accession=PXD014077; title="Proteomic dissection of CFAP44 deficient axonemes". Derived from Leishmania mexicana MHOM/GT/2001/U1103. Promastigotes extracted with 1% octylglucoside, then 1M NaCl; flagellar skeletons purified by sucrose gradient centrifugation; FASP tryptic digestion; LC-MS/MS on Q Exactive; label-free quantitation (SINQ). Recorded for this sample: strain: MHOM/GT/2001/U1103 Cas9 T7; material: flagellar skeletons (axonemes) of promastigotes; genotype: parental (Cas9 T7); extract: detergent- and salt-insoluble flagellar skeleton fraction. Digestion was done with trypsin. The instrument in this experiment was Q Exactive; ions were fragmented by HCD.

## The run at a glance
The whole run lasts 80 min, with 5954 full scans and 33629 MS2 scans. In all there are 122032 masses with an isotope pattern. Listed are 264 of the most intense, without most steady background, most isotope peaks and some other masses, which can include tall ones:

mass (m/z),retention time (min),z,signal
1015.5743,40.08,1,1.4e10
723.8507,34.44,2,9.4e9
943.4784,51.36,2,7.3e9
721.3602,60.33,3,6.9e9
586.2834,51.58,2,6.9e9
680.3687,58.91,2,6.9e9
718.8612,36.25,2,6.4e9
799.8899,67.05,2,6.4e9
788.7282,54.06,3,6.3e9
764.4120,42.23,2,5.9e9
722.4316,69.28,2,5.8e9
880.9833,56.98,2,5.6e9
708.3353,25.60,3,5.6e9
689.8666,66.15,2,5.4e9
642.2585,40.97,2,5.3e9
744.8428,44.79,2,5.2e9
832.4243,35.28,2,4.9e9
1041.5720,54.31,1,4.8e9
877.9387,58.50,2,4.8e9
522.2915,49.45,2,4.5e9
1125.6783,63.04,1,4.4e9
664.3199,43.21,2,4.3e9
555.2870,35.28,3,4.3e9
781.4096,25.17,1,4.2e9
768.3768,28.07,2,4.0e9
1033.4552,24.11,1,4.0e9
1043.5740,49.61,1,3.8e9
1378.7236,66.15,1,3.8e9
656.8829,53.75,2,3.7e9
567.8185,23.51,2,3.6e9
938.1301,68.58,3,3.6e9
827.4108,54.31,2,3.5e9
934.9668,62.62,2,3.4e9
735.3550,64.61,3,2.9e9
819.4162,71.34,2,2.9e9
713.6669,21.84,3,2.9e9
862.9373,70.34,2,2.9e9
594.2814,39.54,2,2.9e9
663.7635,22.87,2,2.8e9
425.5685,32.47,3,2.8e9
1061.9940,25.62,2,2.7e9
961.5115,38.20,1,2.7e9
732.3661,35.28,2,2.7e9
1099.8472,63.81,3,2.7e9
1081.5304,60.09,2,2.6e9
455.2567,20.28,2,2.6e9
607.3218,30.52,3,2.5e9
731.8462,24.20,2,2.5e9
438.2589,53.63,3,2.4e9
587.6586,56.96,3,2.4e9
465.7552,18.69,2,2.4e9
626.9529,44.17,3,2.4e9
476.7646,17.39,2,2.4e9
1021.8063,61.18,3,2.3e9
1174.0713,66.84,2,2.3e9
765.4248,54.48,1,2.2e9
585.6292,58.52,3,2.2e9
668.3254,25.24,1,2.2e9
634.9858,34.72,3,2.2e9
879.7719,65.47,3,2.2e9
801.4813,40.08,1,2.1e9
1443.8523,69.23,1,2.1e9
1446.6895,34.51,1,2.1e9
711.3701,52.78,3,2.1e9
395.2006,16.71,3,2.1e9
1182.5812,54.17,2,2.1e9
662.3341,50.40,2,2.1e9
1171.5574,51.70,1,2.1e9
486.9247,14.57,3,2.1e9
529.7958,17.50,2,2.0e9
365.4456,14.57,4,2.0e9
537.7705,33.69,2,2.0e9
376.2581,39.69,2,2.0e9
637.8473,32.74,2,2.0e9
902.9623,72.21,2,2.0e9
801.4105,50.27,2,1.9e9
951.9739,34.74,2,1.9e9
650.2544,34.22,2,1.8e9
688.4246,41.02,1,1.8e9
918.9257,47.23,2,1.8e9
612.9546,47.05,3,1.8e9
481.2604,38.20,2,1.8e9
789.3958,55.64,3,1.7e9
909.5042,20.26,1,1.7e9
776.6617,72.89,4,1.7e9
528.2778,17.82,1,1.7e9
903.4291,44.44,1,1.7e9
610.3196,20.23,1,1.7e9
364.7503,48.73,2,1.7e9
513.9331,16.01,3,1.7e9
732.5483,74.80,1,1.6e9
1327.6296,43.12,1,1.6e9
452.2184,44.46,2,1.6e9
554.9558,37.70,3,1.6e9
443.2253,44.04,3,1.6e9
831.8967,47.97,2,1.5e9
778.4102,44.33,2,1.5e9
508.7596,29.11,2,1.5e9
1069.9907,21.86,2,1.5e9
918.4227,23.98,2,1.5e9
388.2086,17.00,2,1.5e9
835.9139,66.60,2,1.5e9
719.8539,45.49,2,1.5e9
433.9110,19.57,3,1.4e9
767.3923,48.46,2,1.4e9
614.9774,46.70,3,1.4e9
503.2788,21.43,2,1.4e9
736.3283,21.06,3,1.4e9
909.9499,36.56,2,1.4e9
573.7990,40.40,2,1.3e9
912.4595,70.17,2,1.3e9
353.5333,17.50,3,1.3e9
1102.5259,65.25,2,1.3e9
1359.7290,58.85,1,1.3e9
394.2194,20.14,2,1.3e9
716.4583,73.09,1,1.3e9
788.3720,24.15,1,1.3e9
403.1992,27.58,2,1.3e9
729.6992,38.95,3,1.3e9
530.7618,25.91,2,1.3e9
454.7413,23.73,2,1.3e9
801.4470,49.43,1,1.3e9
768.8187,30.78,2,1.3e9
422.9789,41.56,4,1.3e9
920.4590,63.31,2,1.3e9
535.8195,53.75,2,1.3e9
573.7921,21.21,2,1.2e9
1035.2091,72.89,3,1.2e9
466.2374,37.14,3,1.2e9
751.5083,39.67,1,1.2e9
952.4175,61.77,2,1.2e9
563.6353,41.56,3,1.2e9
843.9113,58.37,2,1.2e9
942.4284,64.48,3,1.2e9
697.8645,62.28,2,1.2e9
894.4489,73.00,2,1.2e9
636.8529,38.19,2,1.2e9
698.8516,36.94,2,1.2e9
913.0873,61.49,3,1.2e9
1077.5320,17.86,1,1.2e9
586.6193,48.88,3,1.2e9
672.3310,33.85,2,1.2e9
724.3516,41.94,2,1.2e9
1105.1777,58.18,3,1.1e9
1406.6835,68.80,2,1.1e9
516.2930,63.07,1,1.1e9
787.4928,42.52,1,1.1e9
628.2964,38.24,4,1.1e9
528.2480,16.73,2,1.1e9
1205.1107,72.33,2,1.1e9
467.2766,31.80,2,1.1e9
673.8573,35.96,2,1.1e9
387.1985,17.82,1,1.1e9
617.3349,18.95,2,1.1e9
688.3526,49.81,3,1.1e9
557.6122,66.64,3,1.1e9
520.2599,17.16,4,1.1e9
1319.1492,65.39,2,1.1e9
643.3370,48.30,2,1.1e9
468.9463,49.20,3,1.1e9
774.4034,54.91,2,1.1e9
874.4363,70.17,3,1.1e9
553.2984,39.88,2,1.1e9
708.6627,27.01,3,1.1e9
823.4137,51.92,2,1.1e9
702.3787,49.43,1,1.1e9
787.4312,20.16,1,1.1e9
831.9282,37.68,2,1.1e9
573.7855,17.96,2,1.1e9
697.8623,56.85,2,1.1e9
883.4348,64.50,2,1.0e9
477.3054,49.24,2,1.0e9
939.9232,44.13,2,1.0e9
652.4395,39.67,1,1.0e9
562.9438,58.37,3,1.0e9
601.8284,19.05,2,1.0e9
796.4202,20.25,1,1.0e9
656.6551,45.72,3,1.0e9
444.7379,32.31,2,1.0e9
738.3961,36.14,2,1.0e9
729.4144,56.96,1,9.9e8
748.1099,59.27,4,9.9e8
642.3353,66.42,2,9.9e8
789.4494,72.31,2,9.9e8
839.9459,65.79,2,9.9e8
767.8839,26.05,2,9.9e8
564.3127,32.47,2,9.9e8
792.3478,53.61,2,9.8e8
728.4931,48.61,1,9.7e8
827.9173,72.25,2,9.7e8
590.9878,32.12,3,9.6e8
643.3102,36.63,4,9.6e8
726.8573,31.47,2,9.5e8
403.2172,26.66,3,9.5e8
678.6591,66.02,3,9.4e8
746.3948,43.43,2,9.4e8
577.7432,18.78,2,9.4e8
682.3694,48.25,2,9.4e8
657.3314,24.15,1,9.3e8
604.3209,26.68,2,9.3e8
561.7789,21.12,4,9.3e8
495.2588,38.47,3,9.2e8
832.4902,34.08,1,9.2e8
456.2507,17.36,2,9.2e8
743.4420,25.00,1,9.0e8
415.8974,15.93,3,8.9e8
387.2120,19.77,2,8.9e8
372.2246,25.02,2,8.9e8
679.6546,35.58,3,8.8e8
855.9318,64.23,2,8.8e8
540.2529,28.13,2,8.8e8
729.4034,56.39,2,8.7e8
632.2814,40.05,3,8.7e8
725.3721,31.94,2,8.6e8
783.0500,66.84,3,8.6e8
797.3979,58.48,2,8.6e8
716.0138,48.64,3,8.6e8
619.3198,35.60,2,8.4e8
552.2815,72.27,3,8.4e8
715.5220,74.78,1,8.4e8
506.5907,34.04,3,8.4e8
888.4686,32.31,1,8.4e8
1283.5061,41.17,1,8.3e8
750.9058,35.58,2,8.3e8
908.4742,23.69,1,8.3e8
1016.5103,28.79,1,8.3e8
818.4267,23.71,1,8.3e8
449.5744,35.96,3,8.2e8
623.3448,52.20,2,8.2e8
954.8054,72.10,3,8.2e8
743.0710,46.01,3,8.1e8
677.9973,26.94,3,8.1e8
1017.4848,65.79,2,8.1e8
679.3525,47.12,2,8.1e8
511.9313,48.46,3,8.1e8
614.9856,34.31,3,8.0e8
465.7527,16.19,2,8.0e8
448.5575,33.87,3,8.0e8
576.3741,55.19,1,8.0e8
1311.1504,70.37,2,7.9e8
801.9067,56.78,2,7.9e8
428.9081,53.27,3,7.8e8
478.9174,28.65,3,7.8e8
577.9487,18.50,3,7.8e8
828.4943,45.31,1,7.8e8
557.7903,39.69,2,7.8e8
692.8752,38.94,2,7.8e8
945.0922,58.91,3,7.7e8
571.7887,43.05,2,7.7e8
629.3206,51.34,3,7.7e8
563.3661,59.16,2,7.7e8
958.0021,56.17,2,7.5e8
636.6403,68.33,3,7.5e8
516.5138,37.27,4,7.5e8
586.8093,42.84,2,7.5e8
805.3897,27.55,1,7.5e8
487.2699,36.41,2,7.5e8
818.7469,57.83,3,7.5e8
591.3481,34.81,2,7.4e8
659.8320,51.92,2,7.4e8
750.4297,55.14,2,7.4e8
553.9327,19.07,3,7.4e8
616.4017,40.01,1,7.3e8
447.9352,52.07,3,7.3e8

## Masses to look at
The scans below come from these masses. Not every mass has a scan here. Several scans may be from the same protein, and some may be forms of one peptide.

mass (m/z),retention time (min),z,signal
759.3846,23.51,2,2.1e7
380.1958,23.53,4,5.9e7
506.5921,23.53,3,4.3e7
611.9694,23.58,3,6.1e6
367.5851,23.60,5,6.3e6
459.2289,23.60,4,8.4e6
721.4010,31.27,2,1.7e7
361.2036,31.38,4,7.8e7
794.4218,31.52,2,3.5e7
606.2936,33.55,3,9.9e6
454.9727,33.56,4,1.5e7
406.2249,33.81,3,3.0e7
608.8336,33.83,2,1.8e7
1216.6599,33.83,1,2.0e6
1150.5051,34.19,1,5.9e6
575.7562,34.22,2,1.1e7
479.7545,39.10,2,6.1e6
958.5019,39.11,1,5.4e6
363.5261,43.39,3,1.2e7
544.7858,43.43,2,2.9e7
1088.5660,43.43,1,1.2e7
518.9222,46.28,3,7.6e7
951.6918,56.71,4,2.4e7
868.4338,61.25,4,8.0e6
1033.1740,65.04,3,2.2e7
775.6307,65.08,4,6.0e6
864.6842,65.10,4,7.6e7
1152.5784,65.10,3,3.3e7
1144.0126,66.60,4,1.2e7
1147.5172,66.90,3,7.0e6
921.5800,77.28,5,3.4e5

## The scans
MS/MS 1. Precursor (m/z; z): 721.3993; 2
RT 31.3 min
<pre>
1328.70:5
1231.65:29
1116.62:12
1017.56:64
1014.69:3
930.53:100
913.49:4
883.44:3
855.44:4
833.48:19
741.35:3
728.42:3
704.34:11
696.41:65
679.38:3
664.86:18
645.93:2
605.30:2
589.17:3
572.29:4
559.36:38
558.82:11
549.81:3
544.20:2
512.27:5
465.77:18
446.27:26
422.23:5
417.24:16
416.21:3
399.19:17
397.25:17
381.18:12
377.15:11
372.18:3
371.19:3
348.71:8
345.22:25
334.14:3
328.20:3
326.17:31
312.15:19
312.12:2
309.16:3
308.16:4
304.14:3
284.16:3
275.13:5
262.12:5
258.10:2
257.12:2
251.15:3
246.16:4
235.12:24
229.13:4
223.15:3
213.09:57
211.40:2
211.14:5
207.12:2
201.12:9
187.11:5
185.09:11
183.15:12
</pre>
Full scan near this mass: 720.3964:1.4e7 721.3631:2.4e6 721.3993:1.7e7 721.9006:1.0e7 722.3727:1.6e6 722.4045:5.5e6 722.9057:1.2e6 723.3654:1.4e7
Leading candidate: LPDVSPHHITVAR
Conf.: 0.99
Other candidates: nothing close
Fragment matches: 183.15 a(2), 185.09 internal SP, 187.11 internal VS, 201.12 internal TV, 207.12 internal PH-28, 211.14 b(2), 213.09 internal PD, 223.15 internal HI-28, 229.13 y(2)-17, 235.12 internal PH, 246.16 y(2), 251.15 internal HI, 275.13 internal HH, 284.16 internal VSP, 308.16 b(3)-18, 312.15 internal PDV, 326.17 b(3), 328.20 y(3)-17, 345.22 y(3), 348.71 y(6)(2+), 372.18 internal PHH, 399.19 internal PDVS, 417.24 y(7)(2+), 446.27 y(4), 465.77 y(8)(2+), 512.27 b(5), 549.81 y(10)-18(2+), 558.82 y(10)(2+), 559.36 y(5), 664.86 y(12)(2+), 679.38 y(6)-17, 696.41 y(6), 833.48 y(7), 883.44 b(8), 913.49 y(8)-17, 930.53 y(8), 1017.56 y(9), 1116.62 y(10), 1231.65 y(11), 1328.70 y(12)

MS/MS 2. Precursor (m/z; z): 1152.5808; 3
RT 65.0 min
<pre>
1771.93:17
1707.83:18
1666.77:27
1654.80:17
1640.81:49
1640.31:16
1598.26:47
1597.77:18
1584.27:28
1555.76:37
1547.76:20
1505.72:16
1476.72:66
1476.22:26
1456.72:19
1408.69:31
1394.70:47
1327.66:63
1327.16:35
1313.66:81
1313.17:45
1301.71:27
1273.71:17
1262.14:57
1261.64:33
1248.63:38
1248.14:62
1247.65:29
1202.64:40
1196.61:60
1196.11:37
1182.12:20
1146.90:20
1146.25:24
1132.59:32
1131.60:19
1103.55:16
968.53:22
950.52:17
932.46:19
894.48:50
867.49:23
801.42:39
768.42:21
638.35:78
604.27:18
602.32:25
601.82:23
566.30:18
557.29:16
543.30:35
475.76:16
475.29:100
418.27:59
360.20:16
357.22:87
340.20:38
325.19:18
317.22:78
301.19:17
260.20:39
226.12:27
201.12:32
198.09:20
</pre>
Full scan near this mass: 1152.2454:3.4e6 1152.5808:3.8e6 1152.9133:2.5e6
Leading candidate: SLRWPGAVTYAVTTAGRPGASYQMMYYGTGLK as its M+2 isotope
Conf.: 0.99
Other candidates: nothing close
Fragment matches: 201.12 b(2), 226.12 internal PGA, 260.20 y(2), 317.22 y(3), 325.19 internal PGAV, 340.20 b(3)-17, 357.22 b(3), 418.27 y(4), 475.29 y(5), 475.76 b(9)-18(2+), 543.30 b(4), 557.29 b(10)-18(2+), 566.30 b(10)(2+), 601.82 b(11)(2+), 602.32 b(11)(2+) isotope, 638.35 y(6), 768.42 b(7), 801.42 y(7), 867.49 b(8), 894.48 b(17)(2+), 932.46 y(8), 950.52 b(9)-18, 968.53 b(9), 1131.60 b(10), 1196.11 b(23)(2+), 1196.61 b(23)(2+) isotope, 1202.64 b(11), 1261.64 b(24)(2+), 1262.14 b(24)(2+) isotope, 1273.71 a(12), 1301.71 b(12), 1327.16 b(25)(2+), 1327.66 b(25)(2+) isotope, 1408.69 b(26)(2+), 1597.77 b(30)(2+), 1598.26 b(30)(2+) isotope, 1666.77 y(15)

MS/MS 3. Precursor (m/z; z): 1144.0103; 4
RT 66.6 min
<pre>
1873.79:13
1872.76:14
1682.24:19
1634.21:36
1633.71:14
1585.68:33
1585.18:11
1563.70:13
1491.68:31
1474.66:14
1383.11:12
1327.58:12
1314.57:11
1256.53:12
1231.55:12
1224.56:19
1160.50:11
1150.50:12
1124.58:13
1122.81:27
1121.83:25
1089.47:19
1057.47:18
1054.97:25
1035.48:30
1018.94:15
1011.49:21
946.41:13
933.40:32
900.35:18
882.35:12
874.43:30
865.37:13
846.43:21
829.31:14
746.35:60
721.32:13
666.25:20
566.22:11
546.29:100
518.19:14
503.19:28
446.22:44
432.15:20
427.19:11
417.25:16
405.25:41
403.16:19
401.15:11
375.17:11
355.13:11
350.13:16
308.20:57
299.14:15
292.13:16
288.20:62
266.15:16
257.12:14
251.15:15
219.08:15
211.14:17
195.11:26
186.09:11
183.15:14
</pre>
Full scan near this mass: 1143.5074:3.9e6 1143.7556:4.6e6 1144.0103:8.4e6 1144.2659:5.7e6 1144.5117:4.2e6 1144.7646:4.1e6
Leading candidate: DMQGAYYAPPLPPPC(+57.02)FHEYVEAPGEFDGQRDC(+57.02)TIDEELR as its M+3 isotope
Conf.: 0.90
Other candidates: nothing close
Fragment matches: 183.15 internal PL-28, 186.09 internal QG, 195.11 internal PP, 211.14 internal PL, 219.08 a(2), 257.12 internal QGA, 266.15 internal APP, 288.20 y(2), 292.13 internal GAY, 308.20 internal PPL, 375.17 internal C(+57.02)TI, 405.25 internal PPLP, 417.25 y(3), 432.15 b(4), 503.19 b(5), 546.29 y(4), 666.25 b(6), 746.35 y(12)(2+), 829.31 b(7), 882.35 b(8)-18, 900.35 b(8), 933.40 y(15)-17(2+), 1018.94 y(17)(2+), 1035.48 y(8), 1089.47 y(27)(3+), 1121.83 y(28)(3+), 1150.50 y(9), 1314.57 y(22)(2+), 1383.11 y(23)(2+), 1474.66 y(12)-17, 1491.68 y(12), 1585.18 y(26)(2+), 1585.68 y(26)(2+) isotope, 1633.71 y(27)(2+), 1634.21 y(27)(2+) isotope, 1682.24 y(28)(2+)

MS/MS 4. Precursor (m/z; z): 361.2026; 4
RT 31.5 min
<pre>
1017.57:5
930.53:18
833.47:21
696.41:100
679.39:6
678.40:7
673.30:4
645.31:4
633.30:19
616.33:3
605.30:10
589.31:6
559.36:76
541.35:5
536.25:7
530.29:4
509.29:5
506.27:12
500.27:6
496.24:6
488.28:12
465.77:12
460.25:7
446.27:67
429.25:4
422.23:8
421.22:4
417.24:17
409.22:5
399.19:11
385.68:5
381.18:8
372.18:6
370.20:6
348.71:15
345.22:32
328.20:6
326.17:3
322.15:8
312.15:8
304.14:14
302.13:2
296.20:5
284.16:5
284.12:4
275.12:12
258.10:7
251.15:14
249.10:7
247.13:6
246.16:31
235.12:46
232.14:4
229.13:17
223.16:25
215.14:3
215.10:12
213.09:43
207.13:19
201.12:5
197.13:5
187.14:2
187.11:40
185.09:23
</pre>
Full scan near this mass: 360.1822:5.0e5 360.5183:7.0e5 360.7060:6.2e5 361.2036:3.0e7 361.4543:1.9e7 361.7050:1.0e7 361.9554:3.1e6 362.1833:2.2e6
Same neutral mass as scan 1, in a different charge state and at about the same time. The peaks in common include scan 1's y(5), y(6), y(6)(2+), y(7), y(7)(2+), y(8), y(8)(2+) and y(9).
Leading candidate: LPDVSPHHITVAR
Conf.: 0.99
Other candidates: nothing close
Fragment matches: 185.09 internal SP, 187.11 internal VS, 187.14 internal IT-28, 197.13 internal IT-18, 201.12 internal TV, 213.09 internal PD, 215.10 internal DV, 215.14 internal IT, 223.16 internal HI-28, 229.13 y(2)-17, 235.12 internal PH, 246.16 y(2), 247.13 internal HH-28, 251.15 internal HI, 275.12 internal HH, 284.12 internal DVS-18, 284.16 internal VSP, 302.13 internal DVS, 304.14 internal SPH-18, 312.15 internal PDV, 322.15 internal SPH, 326.17 b(3), 328.20 y(3)-17, 345.22 y(3), 348.71 y(6)(2+), 372.18 internal PHH, 399.19 internal PDVS, 417.24 y(7)(2+), 421.22 internal VSPH, 429.25 y(4)-17, 446.27 y(4), 465.77 y(8)(2+), 496.24 internal PDVSP, 500.27 y(9)-18(2+), 509.29 y(9)(2+), 541.35 y(5)-18, 559.36 y(5), 616.33 y(11)(2+), 633.30 internal PDVSPH, 678.40 y(6)-18, 679.39 y(6)-17, 696.41 y(6), 833.47 y(7), 930.53 y(8), 1017.57 y(9)

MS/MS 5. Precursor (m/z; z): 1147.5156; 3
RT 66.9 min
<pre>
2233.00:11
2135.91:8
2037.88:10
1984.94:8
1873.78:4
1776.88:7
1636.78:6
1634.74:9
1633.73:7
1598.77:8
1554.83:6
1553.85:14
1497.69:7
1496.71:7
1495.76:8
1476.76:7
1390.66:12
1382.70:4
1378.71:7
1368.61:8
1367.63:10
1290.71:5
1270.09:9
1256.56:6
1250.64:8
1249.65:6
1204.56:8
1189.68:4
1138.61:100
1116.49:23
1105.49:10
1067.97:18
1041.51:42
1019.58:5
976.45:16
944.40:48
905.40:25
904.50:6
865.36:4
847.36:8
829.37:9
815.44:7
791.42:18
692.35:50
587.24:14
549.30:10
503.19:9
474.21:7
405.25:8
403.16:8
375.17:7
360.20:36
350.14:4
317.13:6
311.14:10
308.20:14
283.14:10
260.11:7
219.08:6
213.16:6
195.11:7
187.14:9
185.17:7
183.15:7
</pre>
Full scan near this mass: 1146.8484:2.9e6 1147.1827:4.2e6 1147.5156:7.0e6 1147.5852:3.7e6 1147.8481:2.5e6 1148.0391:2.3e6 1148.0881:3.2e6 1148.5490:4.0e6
Leading candidate: DMQGAYYAPPLPPPC(+57.02)FHEYVEAPGEFDGQR as its M+2 isotope
Conf.: 0.90
Other candidates: nothing close
Fragment matches: 219.08 a(2), 308.20 internal PPL, 317.13 internal MQG, 360.20 y(3), 405.25 internal PPLP, 503.19 b(5), 905.40 y(8), 976.45 y(9), 1067.97 y(18)(2+), 1105.49 y(10), 1116.49 y(19)(2+), 1204.56 y(11), 1270.09 y(22)(2+), 1367.63 y(12), 1633.73 y(14), 1634.74 y(14) isotope, 2037.88 y(17)

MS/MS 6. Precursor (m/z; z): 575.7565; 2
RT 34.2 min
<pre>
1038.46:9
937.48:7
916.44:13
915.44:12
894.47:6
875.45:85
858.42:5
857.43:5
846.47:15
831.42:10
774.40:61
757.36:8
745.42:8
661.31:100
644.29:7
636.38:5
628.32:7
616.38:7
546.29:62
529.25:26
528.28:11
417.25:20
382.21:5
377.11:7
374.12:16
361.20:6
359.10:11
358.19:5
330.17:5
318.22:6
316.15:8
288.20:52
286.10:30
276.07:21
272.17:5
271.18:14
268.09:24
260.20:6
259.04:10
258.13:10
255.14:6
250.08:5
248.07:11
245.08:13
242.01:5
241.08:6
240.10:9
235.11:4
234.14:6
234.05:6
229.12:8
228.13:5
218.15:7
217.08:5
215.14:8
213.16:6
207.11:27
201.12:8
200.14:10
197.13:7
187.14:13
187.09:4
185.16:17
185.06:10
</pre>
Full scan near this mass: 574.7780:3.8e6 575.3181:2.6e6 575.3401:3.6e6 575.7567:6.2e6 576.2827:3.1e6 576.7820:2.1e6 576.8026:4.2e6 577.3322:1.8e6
Leading candidate: DC(+57.02)TIDEELR
Conf.: 0.99
Other candidates: nothing close
Fragment matches: 187.14 internal TI-28, 197.13 internal TI-18, 201.12 internal ID-28, 215.14 internal TI, 217.08 internal DE-28, 229.12 internal ID, 245.08 internal DE, 248.07 a(2), 271.18 y(2)-17, 276.07 b(2), 288.20 y(2), 330.17 internal TID, 359.10 b(3)-18, 374.12 internal DEE, 377.11 b(3), 417.25 y(3), 528.28 y(4)-18, 546.29 y(4), 644.29 y(5)-17, 661.31 y(5), 757.36 y(6)-17, 774.40 y(6), 857.43 y(7)-18, 858.42 y(7)-17, 875.45 y(7)

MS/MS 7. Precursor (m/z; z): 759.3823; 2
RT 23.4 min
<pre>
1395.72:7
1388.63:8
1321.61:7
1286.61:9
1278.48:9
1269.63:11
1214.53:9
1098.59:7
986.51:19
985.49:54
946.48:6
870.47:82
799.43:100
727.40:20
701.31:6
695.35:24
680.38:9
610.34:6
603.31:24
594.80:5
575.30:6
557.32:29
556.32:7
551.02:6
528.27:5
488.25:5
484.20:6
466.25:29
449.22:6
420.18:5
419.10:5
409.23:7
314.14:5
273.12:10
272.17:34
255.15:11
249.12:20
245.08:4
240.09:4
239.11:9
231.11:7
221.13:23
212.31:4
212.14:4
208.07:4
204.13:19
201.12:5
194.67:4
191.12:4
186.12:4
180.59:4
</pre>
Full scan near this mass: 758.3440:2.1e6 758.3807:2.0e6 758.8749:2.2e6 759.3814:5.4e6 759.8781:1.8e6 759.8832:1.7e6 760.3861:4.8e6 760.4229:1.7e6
Leading candidate: FTGNLDAPVHGHPR
Conf.: 0.99
Other candidates: nothing close
Fragment matches: 221.13 a(2), 231.11 b(2)-18, 249.12 b(2), 255.15 y(2)-17, 272.17 y(2), 273.12 internal TGN, 409.23 y(3), 420.18 b(4), 449.22 y(4)-17, 466.25 y(4), 528.27 internal PVHGH, 603.31 y(5), 799.43 y(7), 870.47 y(8), 985.49 y(9), 1098.59 y(10), 1269.63 y(12)

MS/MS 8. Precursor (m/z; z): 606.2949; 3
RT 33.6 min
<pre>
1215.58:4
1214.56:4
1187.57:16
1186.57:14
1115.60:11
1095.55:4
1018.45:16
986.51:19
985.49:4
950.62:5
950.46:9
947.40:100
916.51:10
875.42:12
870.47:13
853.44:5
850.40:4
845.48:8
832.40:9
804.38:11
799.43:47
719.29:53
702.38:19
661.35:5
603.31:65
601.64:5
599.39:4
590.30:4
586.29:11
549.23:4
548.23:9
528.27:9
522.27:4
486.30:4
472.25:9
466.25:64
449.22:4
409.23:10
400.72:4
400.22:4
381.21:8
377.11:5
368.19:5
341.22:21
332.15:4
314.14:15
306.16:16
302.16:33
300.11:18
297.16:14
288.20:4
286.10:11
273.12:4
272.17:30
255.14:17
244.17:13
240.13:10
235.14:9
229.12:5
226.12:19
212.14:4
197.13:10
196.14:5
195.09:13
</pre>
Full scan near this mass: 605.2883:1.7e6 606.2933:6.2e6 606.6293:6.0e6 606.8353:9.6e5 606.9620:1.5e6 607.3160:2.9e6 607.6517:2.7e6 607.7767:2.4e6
Relative to scan 7, the neutral mass is about 299.11 Da heavier. Recurring here: scan 7's y(2), y(3), y(4), y(5), y(7), y(8) and y(9). Shifted by that mass: scan 7's b(2) to 548.23 (b(4) here), b(4) to 719.29 (b(6) here).
Leading candidate: C(+39.99)RFTGNLDAPVHGHPR
Conf.: 0.75
Other candidates: nothing close
Fragment matches: 195.09 internal HG, 197.13 internal PV, 229.12 internal LD, 255.14 y(2)-17, 272.17 y(2), 273.12 internal TGN, 300.11 b(2), 302.16 y(5)(2+), 332.15 internal HGH, 400.22 y(7)(2+), 409.23 y(3), 449.22 y(4)-17, 466.25 y(4), 528.27 internal PVHGH, 548.23 b(4), 586.29 y(5)-17, 603.31 y(5), 702.38 y(6), 719.29 b(6), 799.43 y(7), 853.44 y(8)-17, 870.47 y(8), 947.40 b(8), 985.49 y(9), 1018.45 b(9), 1186.57 a(11), 1187.57 a(11) isotope, 1214.56 b(11), 1215.58 b(11) isotope

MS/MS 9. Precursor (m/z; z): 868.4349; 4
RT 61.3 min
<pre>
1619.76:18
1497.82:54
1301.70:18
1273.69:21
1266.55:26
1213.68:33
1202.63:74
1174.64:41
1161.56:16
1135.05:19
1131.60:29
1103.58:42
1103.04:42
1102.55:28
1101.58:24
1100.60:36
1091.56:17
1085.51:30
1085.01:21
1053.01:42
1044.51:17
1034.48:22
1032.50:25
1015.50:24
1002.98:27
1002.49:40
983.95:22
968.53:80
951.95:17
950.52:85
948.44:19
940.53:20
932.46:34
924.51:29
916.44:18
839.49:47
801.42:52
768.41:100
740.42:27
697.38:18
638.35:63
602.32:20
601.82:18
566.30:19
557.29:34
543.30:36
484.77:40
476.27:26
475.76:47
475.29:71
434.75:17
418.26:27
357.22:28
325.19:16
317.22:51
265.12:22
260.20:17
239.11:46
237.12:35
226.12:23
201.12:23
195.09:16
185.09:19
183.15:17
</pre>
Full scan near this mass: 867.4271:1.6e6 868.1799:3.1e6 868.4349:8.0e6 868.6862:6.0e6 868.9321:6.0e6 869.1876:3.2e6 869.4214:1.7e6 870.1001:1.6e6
Leading candidate: SLRWPGAVTYAVTTAGRPGASYQM(+15.99)MYYGTGLK as its M+1 isotope
Conf.: 0.90
Other candidates: SLRWPGAVTYAVTTAGRPGASYQMM(+15.99)YYGTGLK as its M+1 isotope (0.05)
The site of the modification is ambiguous.
Fragment matches (best match): 201.12 b(2), 226.12 internal PGA, 237.12 internal TY-28, 260.20 y(2), 265.12 internal TY, 317.22 y(3), 325.19 internal PGAV, 357.22 b(3), 418.26 y(4), 475.29 y(5), 475.76 b(9)-18(2+), 484.77 b(9)(2+), 543.30 b(4), 557.29 b(10)-18(2+), 566.30 b(10)(2+), 601.82 b(11)(2+), 602.32 b(11)(2+) isotope, 638.35 y(6), 697.38 b(6), 740.42 a(7), 768.41 b(7), 801.42 y(7), 916.44 y(17)-64(2+), 932.46 y(8), 940.53 a(9), 948.44 y(17)(2+), 950.52 b(9)-18, 968.53 b(9), 983.95 y(18)(2+), 1015.50 y(9)-64, 1034.48 y(19)(2+), 1053.01 y(20)-64(2+), 1085.01 y(20)(2+), 1085.51 y(20)(2+) isotope, 1131.60 b(10), 1174.64 a(11), 1202.63 b(11), 1301.70 b(12)

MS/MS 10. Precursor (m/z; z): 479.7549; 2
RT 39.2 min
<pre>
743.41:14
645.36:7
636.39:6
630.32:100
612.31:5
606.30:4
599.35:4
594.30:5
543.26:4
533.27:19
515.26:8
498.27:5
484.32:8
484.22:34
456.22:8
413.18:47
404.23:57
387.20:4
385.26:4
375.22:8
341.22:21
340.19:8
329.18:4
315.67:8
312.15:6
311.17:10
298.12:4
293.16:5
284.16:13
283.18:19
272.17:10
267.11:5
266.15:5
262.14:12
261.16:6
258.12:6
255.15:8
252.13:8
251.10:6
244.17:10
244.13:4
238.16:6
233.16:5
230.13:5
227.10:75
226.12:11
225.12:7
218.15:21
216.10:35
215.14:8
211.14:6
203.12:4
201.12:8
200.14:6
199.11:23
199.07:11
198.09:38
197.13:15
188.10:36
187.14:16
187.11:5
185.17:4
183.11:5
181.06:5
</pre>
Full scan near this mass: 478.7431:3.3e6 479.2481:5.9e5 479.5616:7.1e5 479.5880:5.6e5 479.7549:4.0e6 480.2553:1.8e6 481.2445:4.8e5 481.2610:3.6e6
Leading candidate: NTLPEWAK
Conf.: 0.99
Other candidates: nothing close
Fragment matches: 187.14 internal TL-28, 188.10 a(2), 197.13 internal TL-18, 198.09 b(2)-18, 199.07 b(2)-17, 199.11 internal PE-28, 200.14 y(2)-18, 201.12 y(2)-17, 211.14 internal LP, 215.14 internal TL, 216.10 b(2), 218.15 y(2), 227.10 internal PE, 230.13 internal WA-28, 258.12 internal WA, 311.17 b(3)-18, 312.15 b(3)-17, 315.67 y(5)(2+), 329.18 b(3), 340.19 internal LPE, 387.20 y(3)-17, 404.23 y(3), 413.18 internal PEW, 484.22 internal PEWA, 515.26 y(4)-18, 533.27 y(4), 612.31 y(5)-18, 630.32 y(5), 743.41 y(6)

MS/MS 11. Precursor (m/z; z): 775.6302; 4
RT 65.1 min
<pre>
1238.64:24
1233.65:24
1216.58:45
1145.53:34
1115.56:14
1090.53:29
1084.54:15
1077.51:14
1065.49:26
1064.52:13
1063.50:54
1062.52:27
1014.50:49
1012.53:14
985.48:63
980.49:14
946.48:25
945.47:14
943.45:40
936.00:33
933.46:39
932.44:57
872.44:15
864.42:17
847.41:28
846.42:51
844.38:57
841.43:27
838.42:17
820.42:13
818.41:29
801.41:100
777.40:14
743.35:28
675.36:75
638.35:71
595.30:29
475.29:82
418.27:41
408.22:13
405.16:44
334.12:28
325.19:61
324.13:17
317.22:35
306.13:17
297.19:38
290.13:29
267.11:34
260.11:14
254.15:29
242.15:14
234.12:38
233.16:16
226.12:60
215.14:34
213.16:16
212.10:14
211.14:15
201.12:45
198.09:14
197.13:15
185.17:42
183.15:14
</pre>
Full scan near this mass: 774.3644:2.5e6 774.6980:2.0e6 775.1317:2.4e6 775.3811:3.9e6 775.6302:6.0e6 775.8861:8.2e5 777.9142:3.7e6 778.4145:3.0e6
Leading candidate: WPGAVTYAVTTAGRPGASYQMMYYGTGLK as its M+2 isotope
Conf.: 0.85
Other candidates: nothing close
Fragment matches: 201.12 y(4)-17(2+), 226.12 internal PGA, 317.22 y(3), 325.19 internal PGAV, 418.27 y(4), 475.29 y(5), 638.35 y(6), 801.41 y(7), 820.42 b(17)-17(2+), 846.42 b(8), 872.44 b(18)(2+), 945.47 b(9), 946.48 b(9) isotope, 1063.50 y(9)

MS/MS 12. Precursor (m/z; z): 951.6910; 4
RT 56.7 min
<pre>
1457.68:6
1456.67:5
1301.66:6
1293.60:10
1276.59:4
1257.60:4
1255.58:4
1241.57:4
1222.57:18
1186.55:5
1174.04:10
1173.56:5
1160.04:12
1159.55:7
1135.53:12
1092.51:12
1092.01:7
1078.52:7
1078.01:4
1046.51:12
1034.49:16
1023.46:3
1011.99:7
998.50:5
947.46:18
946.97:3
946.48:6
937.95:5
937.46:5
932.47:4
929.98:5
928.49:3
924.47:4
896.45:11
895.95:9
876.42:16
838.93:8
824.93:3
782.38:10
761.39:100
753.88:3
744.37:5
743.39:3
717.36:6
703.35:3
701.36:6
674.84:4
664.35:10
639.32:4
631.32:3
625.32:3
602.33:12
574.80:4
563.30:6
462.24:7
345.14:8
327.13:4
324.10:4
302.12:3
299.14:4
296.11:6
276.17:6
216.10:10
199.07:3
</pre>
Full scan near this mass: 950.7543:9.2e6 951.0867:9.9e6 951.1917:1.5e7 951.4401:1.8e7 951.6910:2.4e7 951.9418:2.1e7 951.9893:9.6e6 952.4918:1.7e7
Leading candidate: RWPRPSAPAEEAGTGLNTMC(+57.02)YYASTSADPTTWTR as its M+2 isotope
Conf.: 0.98
Other candidates: nothing close
Fragment matches: 216.10 internal NT, 276.17 y(2), 296.11 internal C(+57.02)Y-28, 299.14 internal YY-28, 324.10 internal C(+57.02)Y, 327.13 internal YY, 462.24 y(3), 563.30 y(4), 574.80 b(10)(2+), 631.32 b(18)(3+), 639.32 b(11)(2+), 674.84 b(12)(2+), 703.35 b(13)(2+), 743.39 y(6)-18, 744.37 y(6)-17, 753.88 b(14)(2+), 761.39 y(6), 782.38 b(15)(2+), 838.93 b(16)(2+), 876.42 y(7), 895.95 b(17)(2+), 896.45 b(17)(2+) isotope, 937.46 b(18)-18(2+), 937.95 b(18)-17(2+), 946.48 b(18)(2+), 947.46 y(8), 1011.99 b(19)(2+), 1034.49 y(9), 1092.01 b(20)(2+), 1092.51 b(20)(2+) isotope, 1135.53 y(10), 1173.56 b(21)(2+), 1222.57 y(11), 1276.59 y(12)-17, 1293.60 y(12), 1456.67 y(13), 1457.68 y(13) isotope

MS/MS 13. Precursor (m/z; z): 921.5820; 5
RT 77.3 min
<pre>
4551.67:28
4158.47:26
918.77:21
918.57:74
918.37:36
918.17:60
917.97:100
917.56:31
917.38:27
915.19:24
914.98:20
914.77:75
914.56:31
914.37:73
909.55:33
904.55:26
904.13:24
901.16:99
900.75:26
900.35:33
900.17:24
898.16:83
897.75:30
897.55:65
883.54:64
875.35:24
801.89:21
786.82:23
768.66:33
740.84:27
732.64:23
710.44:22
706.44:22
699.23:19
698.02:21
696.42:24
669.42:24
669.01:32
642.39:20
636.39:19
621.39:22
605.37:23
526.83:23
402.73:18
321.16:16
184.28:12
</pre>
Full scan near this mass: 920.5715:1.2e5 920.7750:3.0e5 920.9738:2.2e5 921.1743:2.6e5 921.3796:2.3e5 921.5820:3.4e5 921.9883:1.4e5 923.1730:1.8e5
Leading candidate: none found

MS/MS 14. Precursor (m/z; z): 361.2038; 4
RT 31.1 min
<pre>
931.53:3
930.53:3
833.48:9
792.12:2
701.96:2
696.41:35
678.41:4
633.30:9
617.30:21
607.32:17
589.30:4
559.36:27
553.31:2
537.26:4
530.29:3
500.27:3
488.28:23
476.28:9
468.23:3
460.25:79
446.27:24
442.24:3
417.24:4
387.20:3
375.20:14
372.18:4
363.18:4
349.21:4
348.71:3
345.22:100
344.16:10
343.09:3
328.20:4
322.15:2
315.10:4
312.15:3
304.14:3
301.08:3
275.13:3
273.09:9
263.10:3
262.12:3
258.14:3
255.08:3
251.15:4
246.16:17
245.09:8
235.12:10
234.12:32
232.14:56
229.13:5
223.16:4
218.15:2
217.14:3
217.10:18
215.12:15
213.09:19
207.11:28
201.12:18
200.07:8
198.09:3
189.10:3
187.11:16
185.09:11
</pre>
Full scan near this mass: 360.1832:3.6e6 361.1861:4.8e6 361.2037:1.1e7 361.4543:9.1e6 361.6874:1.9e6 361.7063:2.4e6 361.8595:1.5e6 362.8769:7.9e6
Same neutral mass as scan 1, at another charge and at about the same time. Shared peaks include scan 1's y(3), y(4), y(5), y(6), y(6)(2+), y(7), y(7)(2+) and y(8).
Leading candidate: LPDVSPHHITVAR
Conf.: 0.99
Other candidates: nothing close
Fragment matches: 229.13 y(2)-17, 246.16 y(2), 304.14 internal SPH-18, 312.15 internal PDV, 322.15 internal SPH, 328.20 y(3)-17, 345.22 y(3), 348.71 y(6)(2+), 417.24 y(7)(2+), 446.27 y(4), 500.27 y(9)-18(2+), 559.36 y(5), 633.30 internal PDVSPH, 678.41 y(6)-18, 696.41 y(6), 833.48 y(7), 930.53 y(8), 931.53 y(8) isotope

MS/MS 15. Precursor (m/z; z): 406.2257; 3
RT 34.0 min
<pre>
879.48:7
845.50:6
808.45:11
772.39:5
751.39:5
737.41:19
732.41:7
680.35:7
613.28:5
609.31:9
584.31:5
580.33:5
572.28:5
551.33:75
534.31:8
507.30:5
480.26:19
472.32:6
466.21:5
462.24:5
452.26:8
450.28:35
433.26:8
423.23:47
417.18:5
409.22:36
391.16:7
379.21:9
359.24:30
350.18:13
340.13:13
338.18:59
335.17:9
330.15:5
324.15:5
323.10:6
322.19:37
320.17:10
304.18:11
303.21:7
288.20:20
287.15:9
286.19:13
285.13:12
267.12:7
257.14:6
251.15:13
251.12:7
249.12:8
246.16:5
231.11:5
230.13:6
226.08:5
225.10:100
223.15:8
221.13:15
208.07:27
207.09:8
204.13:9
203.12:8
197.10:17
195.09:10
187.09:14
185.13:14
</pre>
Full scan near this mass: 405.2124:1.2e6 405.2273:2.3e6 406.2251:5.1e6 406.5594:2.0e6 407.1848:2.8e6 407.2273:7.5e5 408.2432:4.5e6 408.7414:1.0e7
Leading candidate: SHLAAWTFRK
Conf.: 0.99
Other candidates: nothing close
Fragment matches: 185.13 internal LA, 197.10 a(2), 207.09 b(2)-18, 221.13 internal TF-28, 223.15 internal HL-28, 225.10 b(2), 231.11 internal TF-18, 249.12 internal TF, 251.15 internal HL, 286.19 y(2)-17, 303.21 y(2), 304.18 internal FR, 320.17 b(3)-18, 322.19 internal HLA, 338.18 b(3), 409.22 b(4), 433.26 y(3)-17, 450.28 y(3), 452.26 a(5), 462.24 b(5)-18, 480.26 b(5), 534.31 y(4)-17, 551.33 y(4), 737.41 y(5), 808.45 y(6), 879.48 y(7)

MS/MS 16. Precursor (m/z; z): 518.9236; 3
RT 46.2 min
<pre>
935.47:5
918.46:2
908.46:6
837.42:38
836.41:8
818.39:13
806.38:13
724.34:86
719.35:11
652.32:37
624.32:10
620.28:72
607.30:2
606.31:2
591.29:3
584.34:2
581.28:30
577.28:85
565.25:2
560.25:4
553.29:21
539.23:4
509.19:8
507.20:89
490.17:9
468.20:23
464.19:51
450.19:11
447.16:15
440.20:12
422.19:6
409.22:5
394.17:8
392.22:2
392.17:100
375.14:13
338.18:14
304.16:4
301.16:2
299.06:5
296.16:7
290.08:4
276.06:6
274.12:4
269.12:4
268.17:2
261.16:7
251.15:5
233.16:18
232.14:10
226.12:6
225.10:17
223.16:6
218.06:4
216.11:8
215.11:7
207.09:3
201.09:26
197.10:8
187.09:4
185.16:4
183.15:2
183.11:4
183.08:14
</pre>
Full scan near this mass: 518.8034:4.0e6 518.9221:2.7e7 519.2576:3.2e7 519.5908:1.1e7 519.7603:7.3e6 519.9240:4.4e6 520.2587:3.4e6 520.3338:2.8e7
Leading candidate: GWSHIAPSVLDC(+57.02)GR
Conf.: 0.99
Other candidates: nothing close
Fragment matches: 197.10 internal SH-28, 207.09 internal SH-18, 215.11 y(2)-17, 216.11 a(2), 218.06 internal C(+57.02)G, 223.16 internal HI-28, 225.10 internal SH, 232.14 y(2), 251.15 internal HI, 276.06 internal DC(+57.02), 338.18 internal SHI, 375.14 y(3)-17, 392.17 y(3), 409.22 internal SHIA, 440.20 a(4), 450.19 b(4)-18, 468.20 b(4), 490.17 y(4)-17, 507.20 y(4), 553.29 a(5), 581.28 b(5), 620.28 y(5), 624.32 a(6), 652.32 b(6), 719.35 y(6), 806.38 y(7), 818.39 b(8)-18, 836.41 b(8), 935.47 b(9)

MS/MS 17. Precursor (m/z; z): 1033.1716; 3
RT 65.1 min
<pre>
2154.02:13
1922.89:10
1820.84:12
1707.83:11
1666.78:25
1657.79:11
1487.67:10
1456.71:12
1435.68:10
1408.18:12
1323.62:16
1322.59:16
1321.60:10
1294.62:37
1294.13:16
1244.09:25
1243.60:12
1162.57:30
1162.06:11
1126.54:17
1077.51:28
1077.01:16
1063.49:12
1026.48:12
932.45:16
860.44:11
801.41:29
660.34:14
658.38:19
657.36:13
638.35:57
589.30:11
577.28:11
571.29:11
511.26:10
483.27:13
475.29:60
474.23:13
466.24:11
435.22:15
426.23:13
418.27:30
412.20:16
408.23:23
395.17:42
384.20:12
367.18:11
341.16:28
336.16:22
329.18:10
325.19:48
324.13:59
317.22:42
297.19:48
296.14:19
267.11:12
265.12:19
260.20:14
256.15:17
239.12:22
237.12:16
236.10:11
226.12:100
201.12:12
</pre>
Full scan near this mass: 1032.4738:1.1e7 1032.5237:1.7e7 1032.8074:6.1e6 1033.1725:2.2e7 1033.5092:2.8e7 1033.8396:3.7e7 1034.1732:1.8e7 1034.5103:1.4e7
Leading candidate: WPGAVTYAVTTAGRPGASYQMMYYGTGLK
Conf.: 0.99
Other candidates: nothing close
Fragment matches: 201.12 y(4)-17(2+), 226.12 internal PGA, 256.15 a(2), 260.20 y(2), 317.22 y(3), 325.19 internal PGAV, 329.18 internal GAVT, 336.16 internal TYA, 341.16 b(3), 384.20 a(4), 412.20 b(4), 418.27 y(4), 426.23 internal PGAVT, 435.22 internal AVTY, 475.29 y(5), 483.27 a(5), 511.26 b(5), 589.30 internal PGAVTY, 638.35 y(6), 801.41 y(7), 932.45 y(8), 1026.48 y(19)(2+), 1063.49 y(9), 1077.01 y(20)(2+), 1077.51 y(20)(2+) isotope, 1126.54 y(21)(2+), 1162.06 y(22)(2+), 1243.60 y(23)(2+), 1244.09 y(23)(2+) isotope

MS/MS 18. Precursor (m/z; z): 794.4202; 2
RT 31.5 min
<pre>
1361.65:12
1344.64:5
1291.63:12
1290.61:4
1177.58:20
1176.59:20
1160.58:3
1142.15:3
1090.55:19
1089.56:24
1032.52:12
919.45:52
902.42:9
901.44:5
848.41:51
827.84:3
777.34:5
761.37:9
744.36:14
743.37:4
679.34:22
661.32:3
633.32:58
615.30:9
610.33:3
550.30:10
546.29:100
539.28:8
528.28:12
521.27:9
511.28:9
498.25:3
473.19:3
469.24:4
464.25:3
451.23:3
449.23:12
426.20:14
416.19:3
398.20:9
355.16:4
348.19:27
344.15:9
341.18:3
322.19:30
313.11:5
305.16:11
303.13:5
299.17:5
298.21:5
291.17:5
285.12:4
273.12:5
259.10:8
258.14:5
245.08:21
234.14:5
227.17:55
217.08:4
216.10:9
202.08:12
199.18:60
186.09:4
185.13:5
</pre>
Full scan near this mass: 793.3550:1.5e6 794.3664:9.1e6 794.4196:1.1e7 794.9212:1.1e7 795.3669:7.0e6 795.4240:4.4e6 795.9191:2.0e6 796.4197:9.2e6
Leading candidate: LLANSGLASQSPTGGSK
Conf.: 0.99
Other candidates: nothing close
Fragment matches: 185.13 internal LA, 186.09 internal AN, 199.18 a(2), 202.08 internal NS, 216.10 internal SQ, 227.17 b(2), 234.14 y(2), 258.14 internal SGL, 259.10 internal NSG, 273.12 internal ANS, 285.12 internal SQS-18, 291.17 y(3), 298.21 b(3), 299.17 internal LAN, 303.13 internal SQS, 348.19 y(4), 416.19 y(9)-17(2+), 449.23 y(5), 451.23 y(10)-18(2+), 528.28 y(6)-18, 539.28 b(6)-17, 546.29 y(6), 615.30 y(7)-18, 633.32 y(7), 743.37 y(8)-18, 744.36 y(8)-17, 761.37 y(8), 848.41 y(9), 901.44 y(10)-18, 902.42 y(10)-17, 919.45 y(10), 1032.52 y(11), 1089.56 y(12), 1176.59 y(13), 1290.61 y(14), 1344.64 y(15)-17, 1361.65 y(15)

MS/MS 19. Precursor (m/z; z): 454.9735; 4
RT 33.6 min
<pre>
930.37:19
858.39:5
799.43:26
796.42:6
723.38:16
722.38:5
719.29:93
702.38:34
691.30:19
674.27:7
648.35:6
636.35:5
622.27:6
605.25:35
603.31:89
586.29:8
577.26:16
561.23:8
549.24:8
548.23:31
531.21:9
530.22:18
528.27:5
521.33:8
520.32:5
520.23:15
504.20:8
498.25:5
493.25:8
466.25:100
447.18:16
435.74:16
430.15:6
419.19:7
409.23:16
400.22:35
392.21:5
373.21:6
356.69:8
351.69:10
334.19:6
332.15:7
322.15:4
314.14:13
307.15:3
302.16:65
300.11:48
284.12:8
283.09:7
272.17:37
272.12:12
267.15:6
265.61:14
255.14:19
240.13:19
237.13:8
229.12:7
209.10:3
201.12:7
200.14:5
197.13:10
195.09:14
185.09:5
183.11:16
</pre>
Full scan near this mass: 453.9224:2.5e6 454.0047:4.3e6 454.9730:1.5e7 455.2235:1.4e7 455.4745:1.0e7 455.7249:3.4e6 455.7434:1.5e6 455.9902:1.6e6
Compared with scan 7, the neutral mass is about 299.11 Da heavier. Shared peaks include that scan's y(2), y(3), y(4), y(5) and y(7). Shifted by that mass: that scan's b(2) to 548.23 (b(4) here), b(4) to 719.29 (b(6) here).
Leading candidate: C(+39.99)RFTGNLDAPVHGHPR
Conf.: 0.75
Other candidates: nothing close
Fragment matches: 195.09 internal HG, 197.13 internal PV, 201.12 internal LD-28, 229.12 internal LD, 237.13 internal VH, 255.14 y(2)-17, 265.61 b(4)-18(2+), 267.15 y(7)(3+), 272.12 a(2), 272.17 y(2), 283.09 b(2)-17, 284.12 internal DAP, 300.11 b(2), 302.16 y(5)(2+), 332.15 internal HGH, 334.19 internal PVH, 351.69 y(6)(2+), 392.21 y(3)-17, 400.22 y(7)(2+), 409.23 y(3), 419.19 a(3), 430.15 b(3)-17, 435.74 y(8)(2+), 447.18 b(3), 466.25 y(4), 493.25 y(9)(2+), 520.23 a(4), 528.27 internal PVHGH, 530.22 b(4)-18, 548.23 b(4), 549.24 b(10)-18(2+), 577.26 a(5), 586.29 y(5)-17, 603.31 y(5), 605.25 b(5), 691.30 a(6), 702.38 y(6), 719.29 b(6), 799.43 y(7), 930.37 b(8)-17

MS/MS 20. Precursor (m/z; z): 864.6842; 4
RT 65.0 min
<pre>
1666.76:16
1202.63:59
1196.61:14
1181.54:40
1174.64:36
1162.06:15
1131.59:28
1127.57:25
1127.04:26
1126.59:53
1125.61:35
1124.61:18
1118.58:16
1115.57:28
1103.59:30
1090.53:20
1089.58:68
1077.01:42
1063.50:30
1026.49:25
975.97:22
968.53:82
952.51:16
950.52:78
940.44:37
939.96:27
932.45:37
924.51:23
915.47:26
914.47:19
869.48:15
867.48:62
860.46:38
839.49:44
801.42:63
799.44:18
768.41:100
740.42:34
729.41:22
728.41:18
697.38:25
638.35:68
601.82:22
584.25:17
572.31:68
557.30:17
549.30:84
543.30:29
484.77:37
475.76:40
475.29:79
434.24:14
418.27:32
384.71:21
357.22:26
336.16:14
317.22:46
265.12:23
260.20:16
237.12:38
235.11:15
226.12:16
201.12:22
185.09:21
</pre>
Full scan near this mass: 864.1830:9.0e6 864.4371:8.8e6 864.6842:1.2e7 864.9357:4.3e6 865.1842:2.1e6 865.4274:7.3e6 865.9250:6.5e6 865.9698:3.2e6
Leading candidate: SLRWPGAVTYAVTTAGRPGASYQMMYYGTGLK as its M+2 isotope
Conf.: 0.99
Other candidates: nothing close
Fragment matches: 201.12 b(2), 226.12 internal PGA, 235.11 internal YA, 237.12 internal TY-28, 260.20 y(2), 265.12 internal TY, 317.22 y(3), 336.16 internal TYA, 357.22 b(3), 384.71 b(7)(2+), 418.27 y(4), 434.24 b(8)(2+), 475.29 y(5), 475.76 b(9)-18(2+), 484.77 b(9)(2+), 543.30 b(4), 557.30 b(10)-18(2+), 601.82 b(11)(2+), 638.35 y(6), 697.38 b(6), 740.42 a(7), 768.41 b(7), 801.42 y(7), 839.49 a(8), 867.48 b(8), 932.45 y(8), 940.44 y(17)(2+), 950.52 b(9)-18, 968.53 b(9), 975.97 y(18)(2+), 1026.49 y(19)(2+), 1063.50 y(9), 1077.01 y(20)(2+), 1131.59 b(10), 1162.06 y(22)(2+), 1174.64 a(11), 1202.63 b(11), 1666.76 y(15)

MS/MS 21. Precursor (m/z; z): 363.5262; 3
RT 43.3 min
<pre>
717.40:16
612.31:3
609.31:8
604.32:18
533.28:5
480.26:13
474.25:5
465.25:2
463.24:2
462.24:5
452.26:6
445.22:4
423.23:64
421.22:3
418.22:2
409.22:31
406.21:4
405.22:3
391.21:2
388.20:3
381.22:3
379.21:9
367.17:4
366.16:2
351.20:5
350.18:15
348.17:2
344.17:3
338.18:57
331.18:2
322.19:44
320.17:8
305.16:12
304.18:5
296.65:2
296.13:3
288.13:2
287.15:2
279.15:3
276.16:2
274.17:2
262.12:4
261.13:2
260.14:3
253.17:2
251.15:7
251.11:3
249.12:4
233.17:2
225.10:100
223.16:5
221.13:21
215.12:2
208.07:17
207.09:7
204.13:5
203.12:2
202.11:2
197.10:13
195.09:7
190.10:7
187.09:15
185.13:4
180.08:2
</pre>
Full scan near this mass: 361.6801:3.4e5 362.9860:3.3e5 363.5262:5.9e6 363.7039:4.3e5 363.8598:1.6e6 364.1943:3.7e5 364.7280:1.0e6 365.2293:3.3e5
Compared with scan 15, the neutral mass is about 128.10 Da lighter. Recurring here: scan 15's b(2), b(3), b(4) and b(5). Shifted by that mass: that scan's y(3) to 322.19 (y(2) here), y(4) to 423.23 (y(3) here), y(5) to 609.31 (y(4) here).
Leading candidate: SHLAAWTFR
Conf.: 0.99
Other candidates: nothing close
Fragment matches: 185.13 internal LA, 197.10 a(2), 203.12 y(3)-18(2+), 207.09 b(2)-18, 221.13 internal TF-28, 223.16 internal HL-28, 225.10 b(2), 249.12 internal TF, 251.15 internal HL, 260.14 internal WT-28, 288.13 internal WT, 296.65 y(4)-17(2+), 304.18 y(2)-18, 305.16 y(4)(2+), 320.17 b(3)-18, 322.19 y(2), 338.18 b(3), 381.22 a(4), 391.21 b(4)-18, 405.22 y(3)-18, 406.21 y(3)-17, 409.22 b(4), 423.23 y(3), 452.26 a(5), 462.24 b(5)-18, 480.26 b(5), 609.31 y(4)

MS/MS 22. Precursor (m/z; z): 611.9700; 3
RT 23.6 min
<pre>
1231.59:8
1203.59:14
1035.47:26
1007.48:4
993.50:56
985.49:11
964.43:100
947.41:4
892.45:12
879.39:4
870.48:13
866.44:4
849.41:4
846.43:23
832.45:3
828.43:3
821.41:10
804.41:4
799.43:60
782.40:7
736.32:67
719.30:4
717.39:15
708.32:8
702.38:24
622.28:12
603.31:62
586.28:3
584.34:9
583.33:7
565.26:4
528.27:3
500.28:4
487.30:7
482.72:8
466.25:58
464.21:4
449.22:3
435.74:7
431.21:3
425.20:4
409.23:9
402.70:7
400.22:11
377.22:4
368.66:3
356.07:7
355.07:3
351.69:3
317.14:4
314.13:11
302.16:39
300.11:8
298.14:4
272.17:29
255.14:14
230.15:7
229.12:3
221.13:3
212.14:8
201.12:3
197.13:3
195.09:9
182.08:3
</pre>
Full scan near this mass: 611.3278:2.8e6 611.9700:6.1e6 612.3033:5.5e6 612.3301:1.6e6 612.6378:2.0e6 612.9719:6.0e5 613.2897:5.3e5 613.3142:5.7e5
Against scan 7, the neutral mass is about 316.14 Da heavier. Shared peaks include that scan's y(2), y(3), y(4), y(5), y(7), y(8) and y(9). Moved by the same mass: scan 7's b(2) to 565.26 (b(4) here), b(4) to 736.32 (b(6) here).
Leading candidate: C(+57.02)RFTGNLDAPVHGHPR
Conf.: 0.99
Other candidates: nothing close
Fragment matches: 195.09 internal HG, 197.13 internal PV, 201.12 internal LD-28, 229.12 internal LD, 255.14 y(2)-17, 272.17 y(2), 300.11 b(2)-17, 302.16 y(5)(2+), 317.14 b(2), 351.69 y(6)(2+), 368.66 b(6)(2+), 400.22 y(7)(2+), 409.23 y(3), 425.20 b(7)(2+), 431.21 internal VHGH, 435.74 y(8)(2+), 449.22 y(4)-17, 464.21 b(3), 466.25 y(4), 482.72 b(8)(2+), 528.27 internal PVHGH, 565.26 b(4), 586.28 y(5)-17, 603.31 y(5), 622.28 b(5), 702.38 y(6), 708.32 a(6), 719.30 b(6)-17, 736.32 b(6), 782.40 y(7)-17, 799.43 y(7), 821.41 a(7), 828.43 y(15)-18(2+), 849.41 b(7), 870.48 y(8), 947.41 b(8)-17, 964.43 b(8), 985.49 y(9), 1007.48 a(9), 1035.47 b(9), 1203.59 a(11), 1231.59 b(11)

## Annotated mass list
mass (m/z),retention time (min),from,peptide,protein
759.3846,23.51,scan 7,FTGNLDAPVHGHPR,Flagellar radial spoke protein-like (E9AM12)
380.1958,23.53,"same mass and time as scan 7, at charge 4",FTGNLDAPVHGHPR,Flagellar radial spoke protein-like (E9AM12)
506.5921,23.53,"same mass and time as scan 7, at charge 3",FTGNLDAPVHGHPR,Flagellar radial spoke protein-like (E9AM12)
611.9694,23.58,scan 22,C(+57.02)RFTGNLDAPVHGHPR,Flagellar radial spoke protein-like (E9AM12)
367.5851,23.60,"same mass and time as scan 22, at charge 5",C(+57.02)RFTGNLDAPVHGHPR,Flagellar radial spoke protein-like (E9AM12)
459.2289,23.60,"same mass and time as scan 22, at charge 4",C(+57.02)RFTGNLDAPVHGHPR,Flagellar radial spoke protein-like (E9AM12)
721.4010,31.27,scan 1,LPDVSPHHITVAR,Flagellar radial spoke protein-like (E9AM12)
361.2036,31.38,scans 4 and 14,LPDVSPHHITVAR,Flagellar radial spoke protein-like (E9AM12)
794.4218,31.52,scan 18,LLANSGLASQSPTGGSK,Phosphate transport (Pho88) (E9B429)
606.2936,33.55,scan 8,C(+39.99)RFTGNLDAPVHGHPR (uncertain),"Flagellar radial spoke protein-like (E9AM12), if the peptide is right"
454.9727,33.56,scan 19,C(+39.99)RFTGNLDAPVHGHPR (uncertain),"Flagellar radial spoke protein-like (E9AM12), if the peptide is right"
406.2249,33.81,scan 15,SHLAAWTFRK,Flagellar radial spoke protein-like (E9AM12)
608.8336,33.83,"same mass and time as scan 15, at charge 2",SHLAAWTFRK,Flagellar radial spoke protein-like (E9AM12)
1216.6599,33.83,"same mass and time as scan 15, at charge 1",SHLAAWTFRK,Flagellar radial spoke protein-like (E9AM12)
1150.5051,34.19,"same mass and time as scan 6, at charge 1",DC(+57.02)TIDEELR,Flagellar radial spoke protein-like (E9AM12)
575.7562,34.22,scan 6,DC(+57.02)TIDEELR,Flagellar radial spoke protein-like (E9AM12)
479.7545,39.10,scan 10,NTLPEWAK,Phosphate transport (Pho88) (E9B429)
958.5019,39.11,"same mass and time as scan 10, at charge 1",NTLPEWAK,Phosphate transport (Pho88) (E9B429)
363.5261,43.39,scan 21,SHLAAWTFR,Flagellar radial spoke protein-like (E9AM12)
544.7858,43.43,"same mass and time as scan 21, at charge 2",SHLAAWTFR,Flagellar radial spoke protein-like (E9AM12)
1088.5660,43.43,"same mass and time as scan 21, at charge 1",SHLAAWTFR,Flagellar radial spoke protein-like (E9AM12)
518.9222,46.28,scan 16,GWSHIAPSVLDC(+57.02)GR,Flagellar radial spoke protein-like (E9AM12)
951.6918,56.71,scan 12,RWPRPSAPAEEAGTGLNTMC(+57.02)YYASTSADPTTWTR as its M+2 isotope,Flagellar radial spoke protein-like (E9AM12)
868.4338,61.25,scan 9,SLRWPGAVTYAVTTAGRPGASYQM(+15.99)MYYGTGLK as its M+1 isotope (site uncertain),Flagellar radial spoke protein-like (E9AM12)
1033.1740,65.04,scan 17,WPGAVTYAVTTAGRPGASYQMMYYGTGLK,Flagellar radial spoke protein-like (E9AM12)
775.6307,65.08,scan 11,WPGAVTYAVTTAGRPGASYQMMYYGTGLK as its M+2 isotope,Flagellar radial spoke protein-like (E9AM12)
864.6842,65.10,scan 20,SLRWPGAVTYAVTTAGRPGASYQMMYYGTGLK as its M+2 isotope,Flagellar radial spoke protein-like (E9AM12)
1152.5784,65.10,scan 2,SLRWPGAVTYAVTTAGRPGASYQMMYYGTGLK as its M+2 isotope,Flagellar radial spoke protein-like (E9AM12)
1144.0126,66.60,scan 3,DMQGAYYAPPLPPPC(+57.02)FHEYVEAPGEFDGQRDC(+57.02)TIDEELR as its M+3 isotope,Flagellar radial spoke protein-like (E9AM12)
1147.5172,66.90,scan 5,DMQGAYYAPPLPPPC(+57.02)FHEYVEAPGEFDGQR as its M+2 isotope,Flagellar radial spoke protein-like (E9AM12)
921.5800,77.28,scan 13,unknown,-

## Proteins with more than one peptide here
- Scans 1, 2, 3, 4, 5, 6, 7, 9, 11, 12, 14, 15, 16, 17, 20, 21 and 22: 12 peptides of Flagellar radial spoke protein-like (LMXM_08_29_0660, E9AM12). These scans cover residues 240-286, 290-305, 401-414, 473-482 and 498-568 of its 588 residues. Scans 8 and 19 may belong here too.
- Scans 10 and 18: 2 peptides of Phosphate transport (Pho88) (LMXM_32_1920, E9B429). These scans cover residues 147-154 and 167-183 of its 189 residues.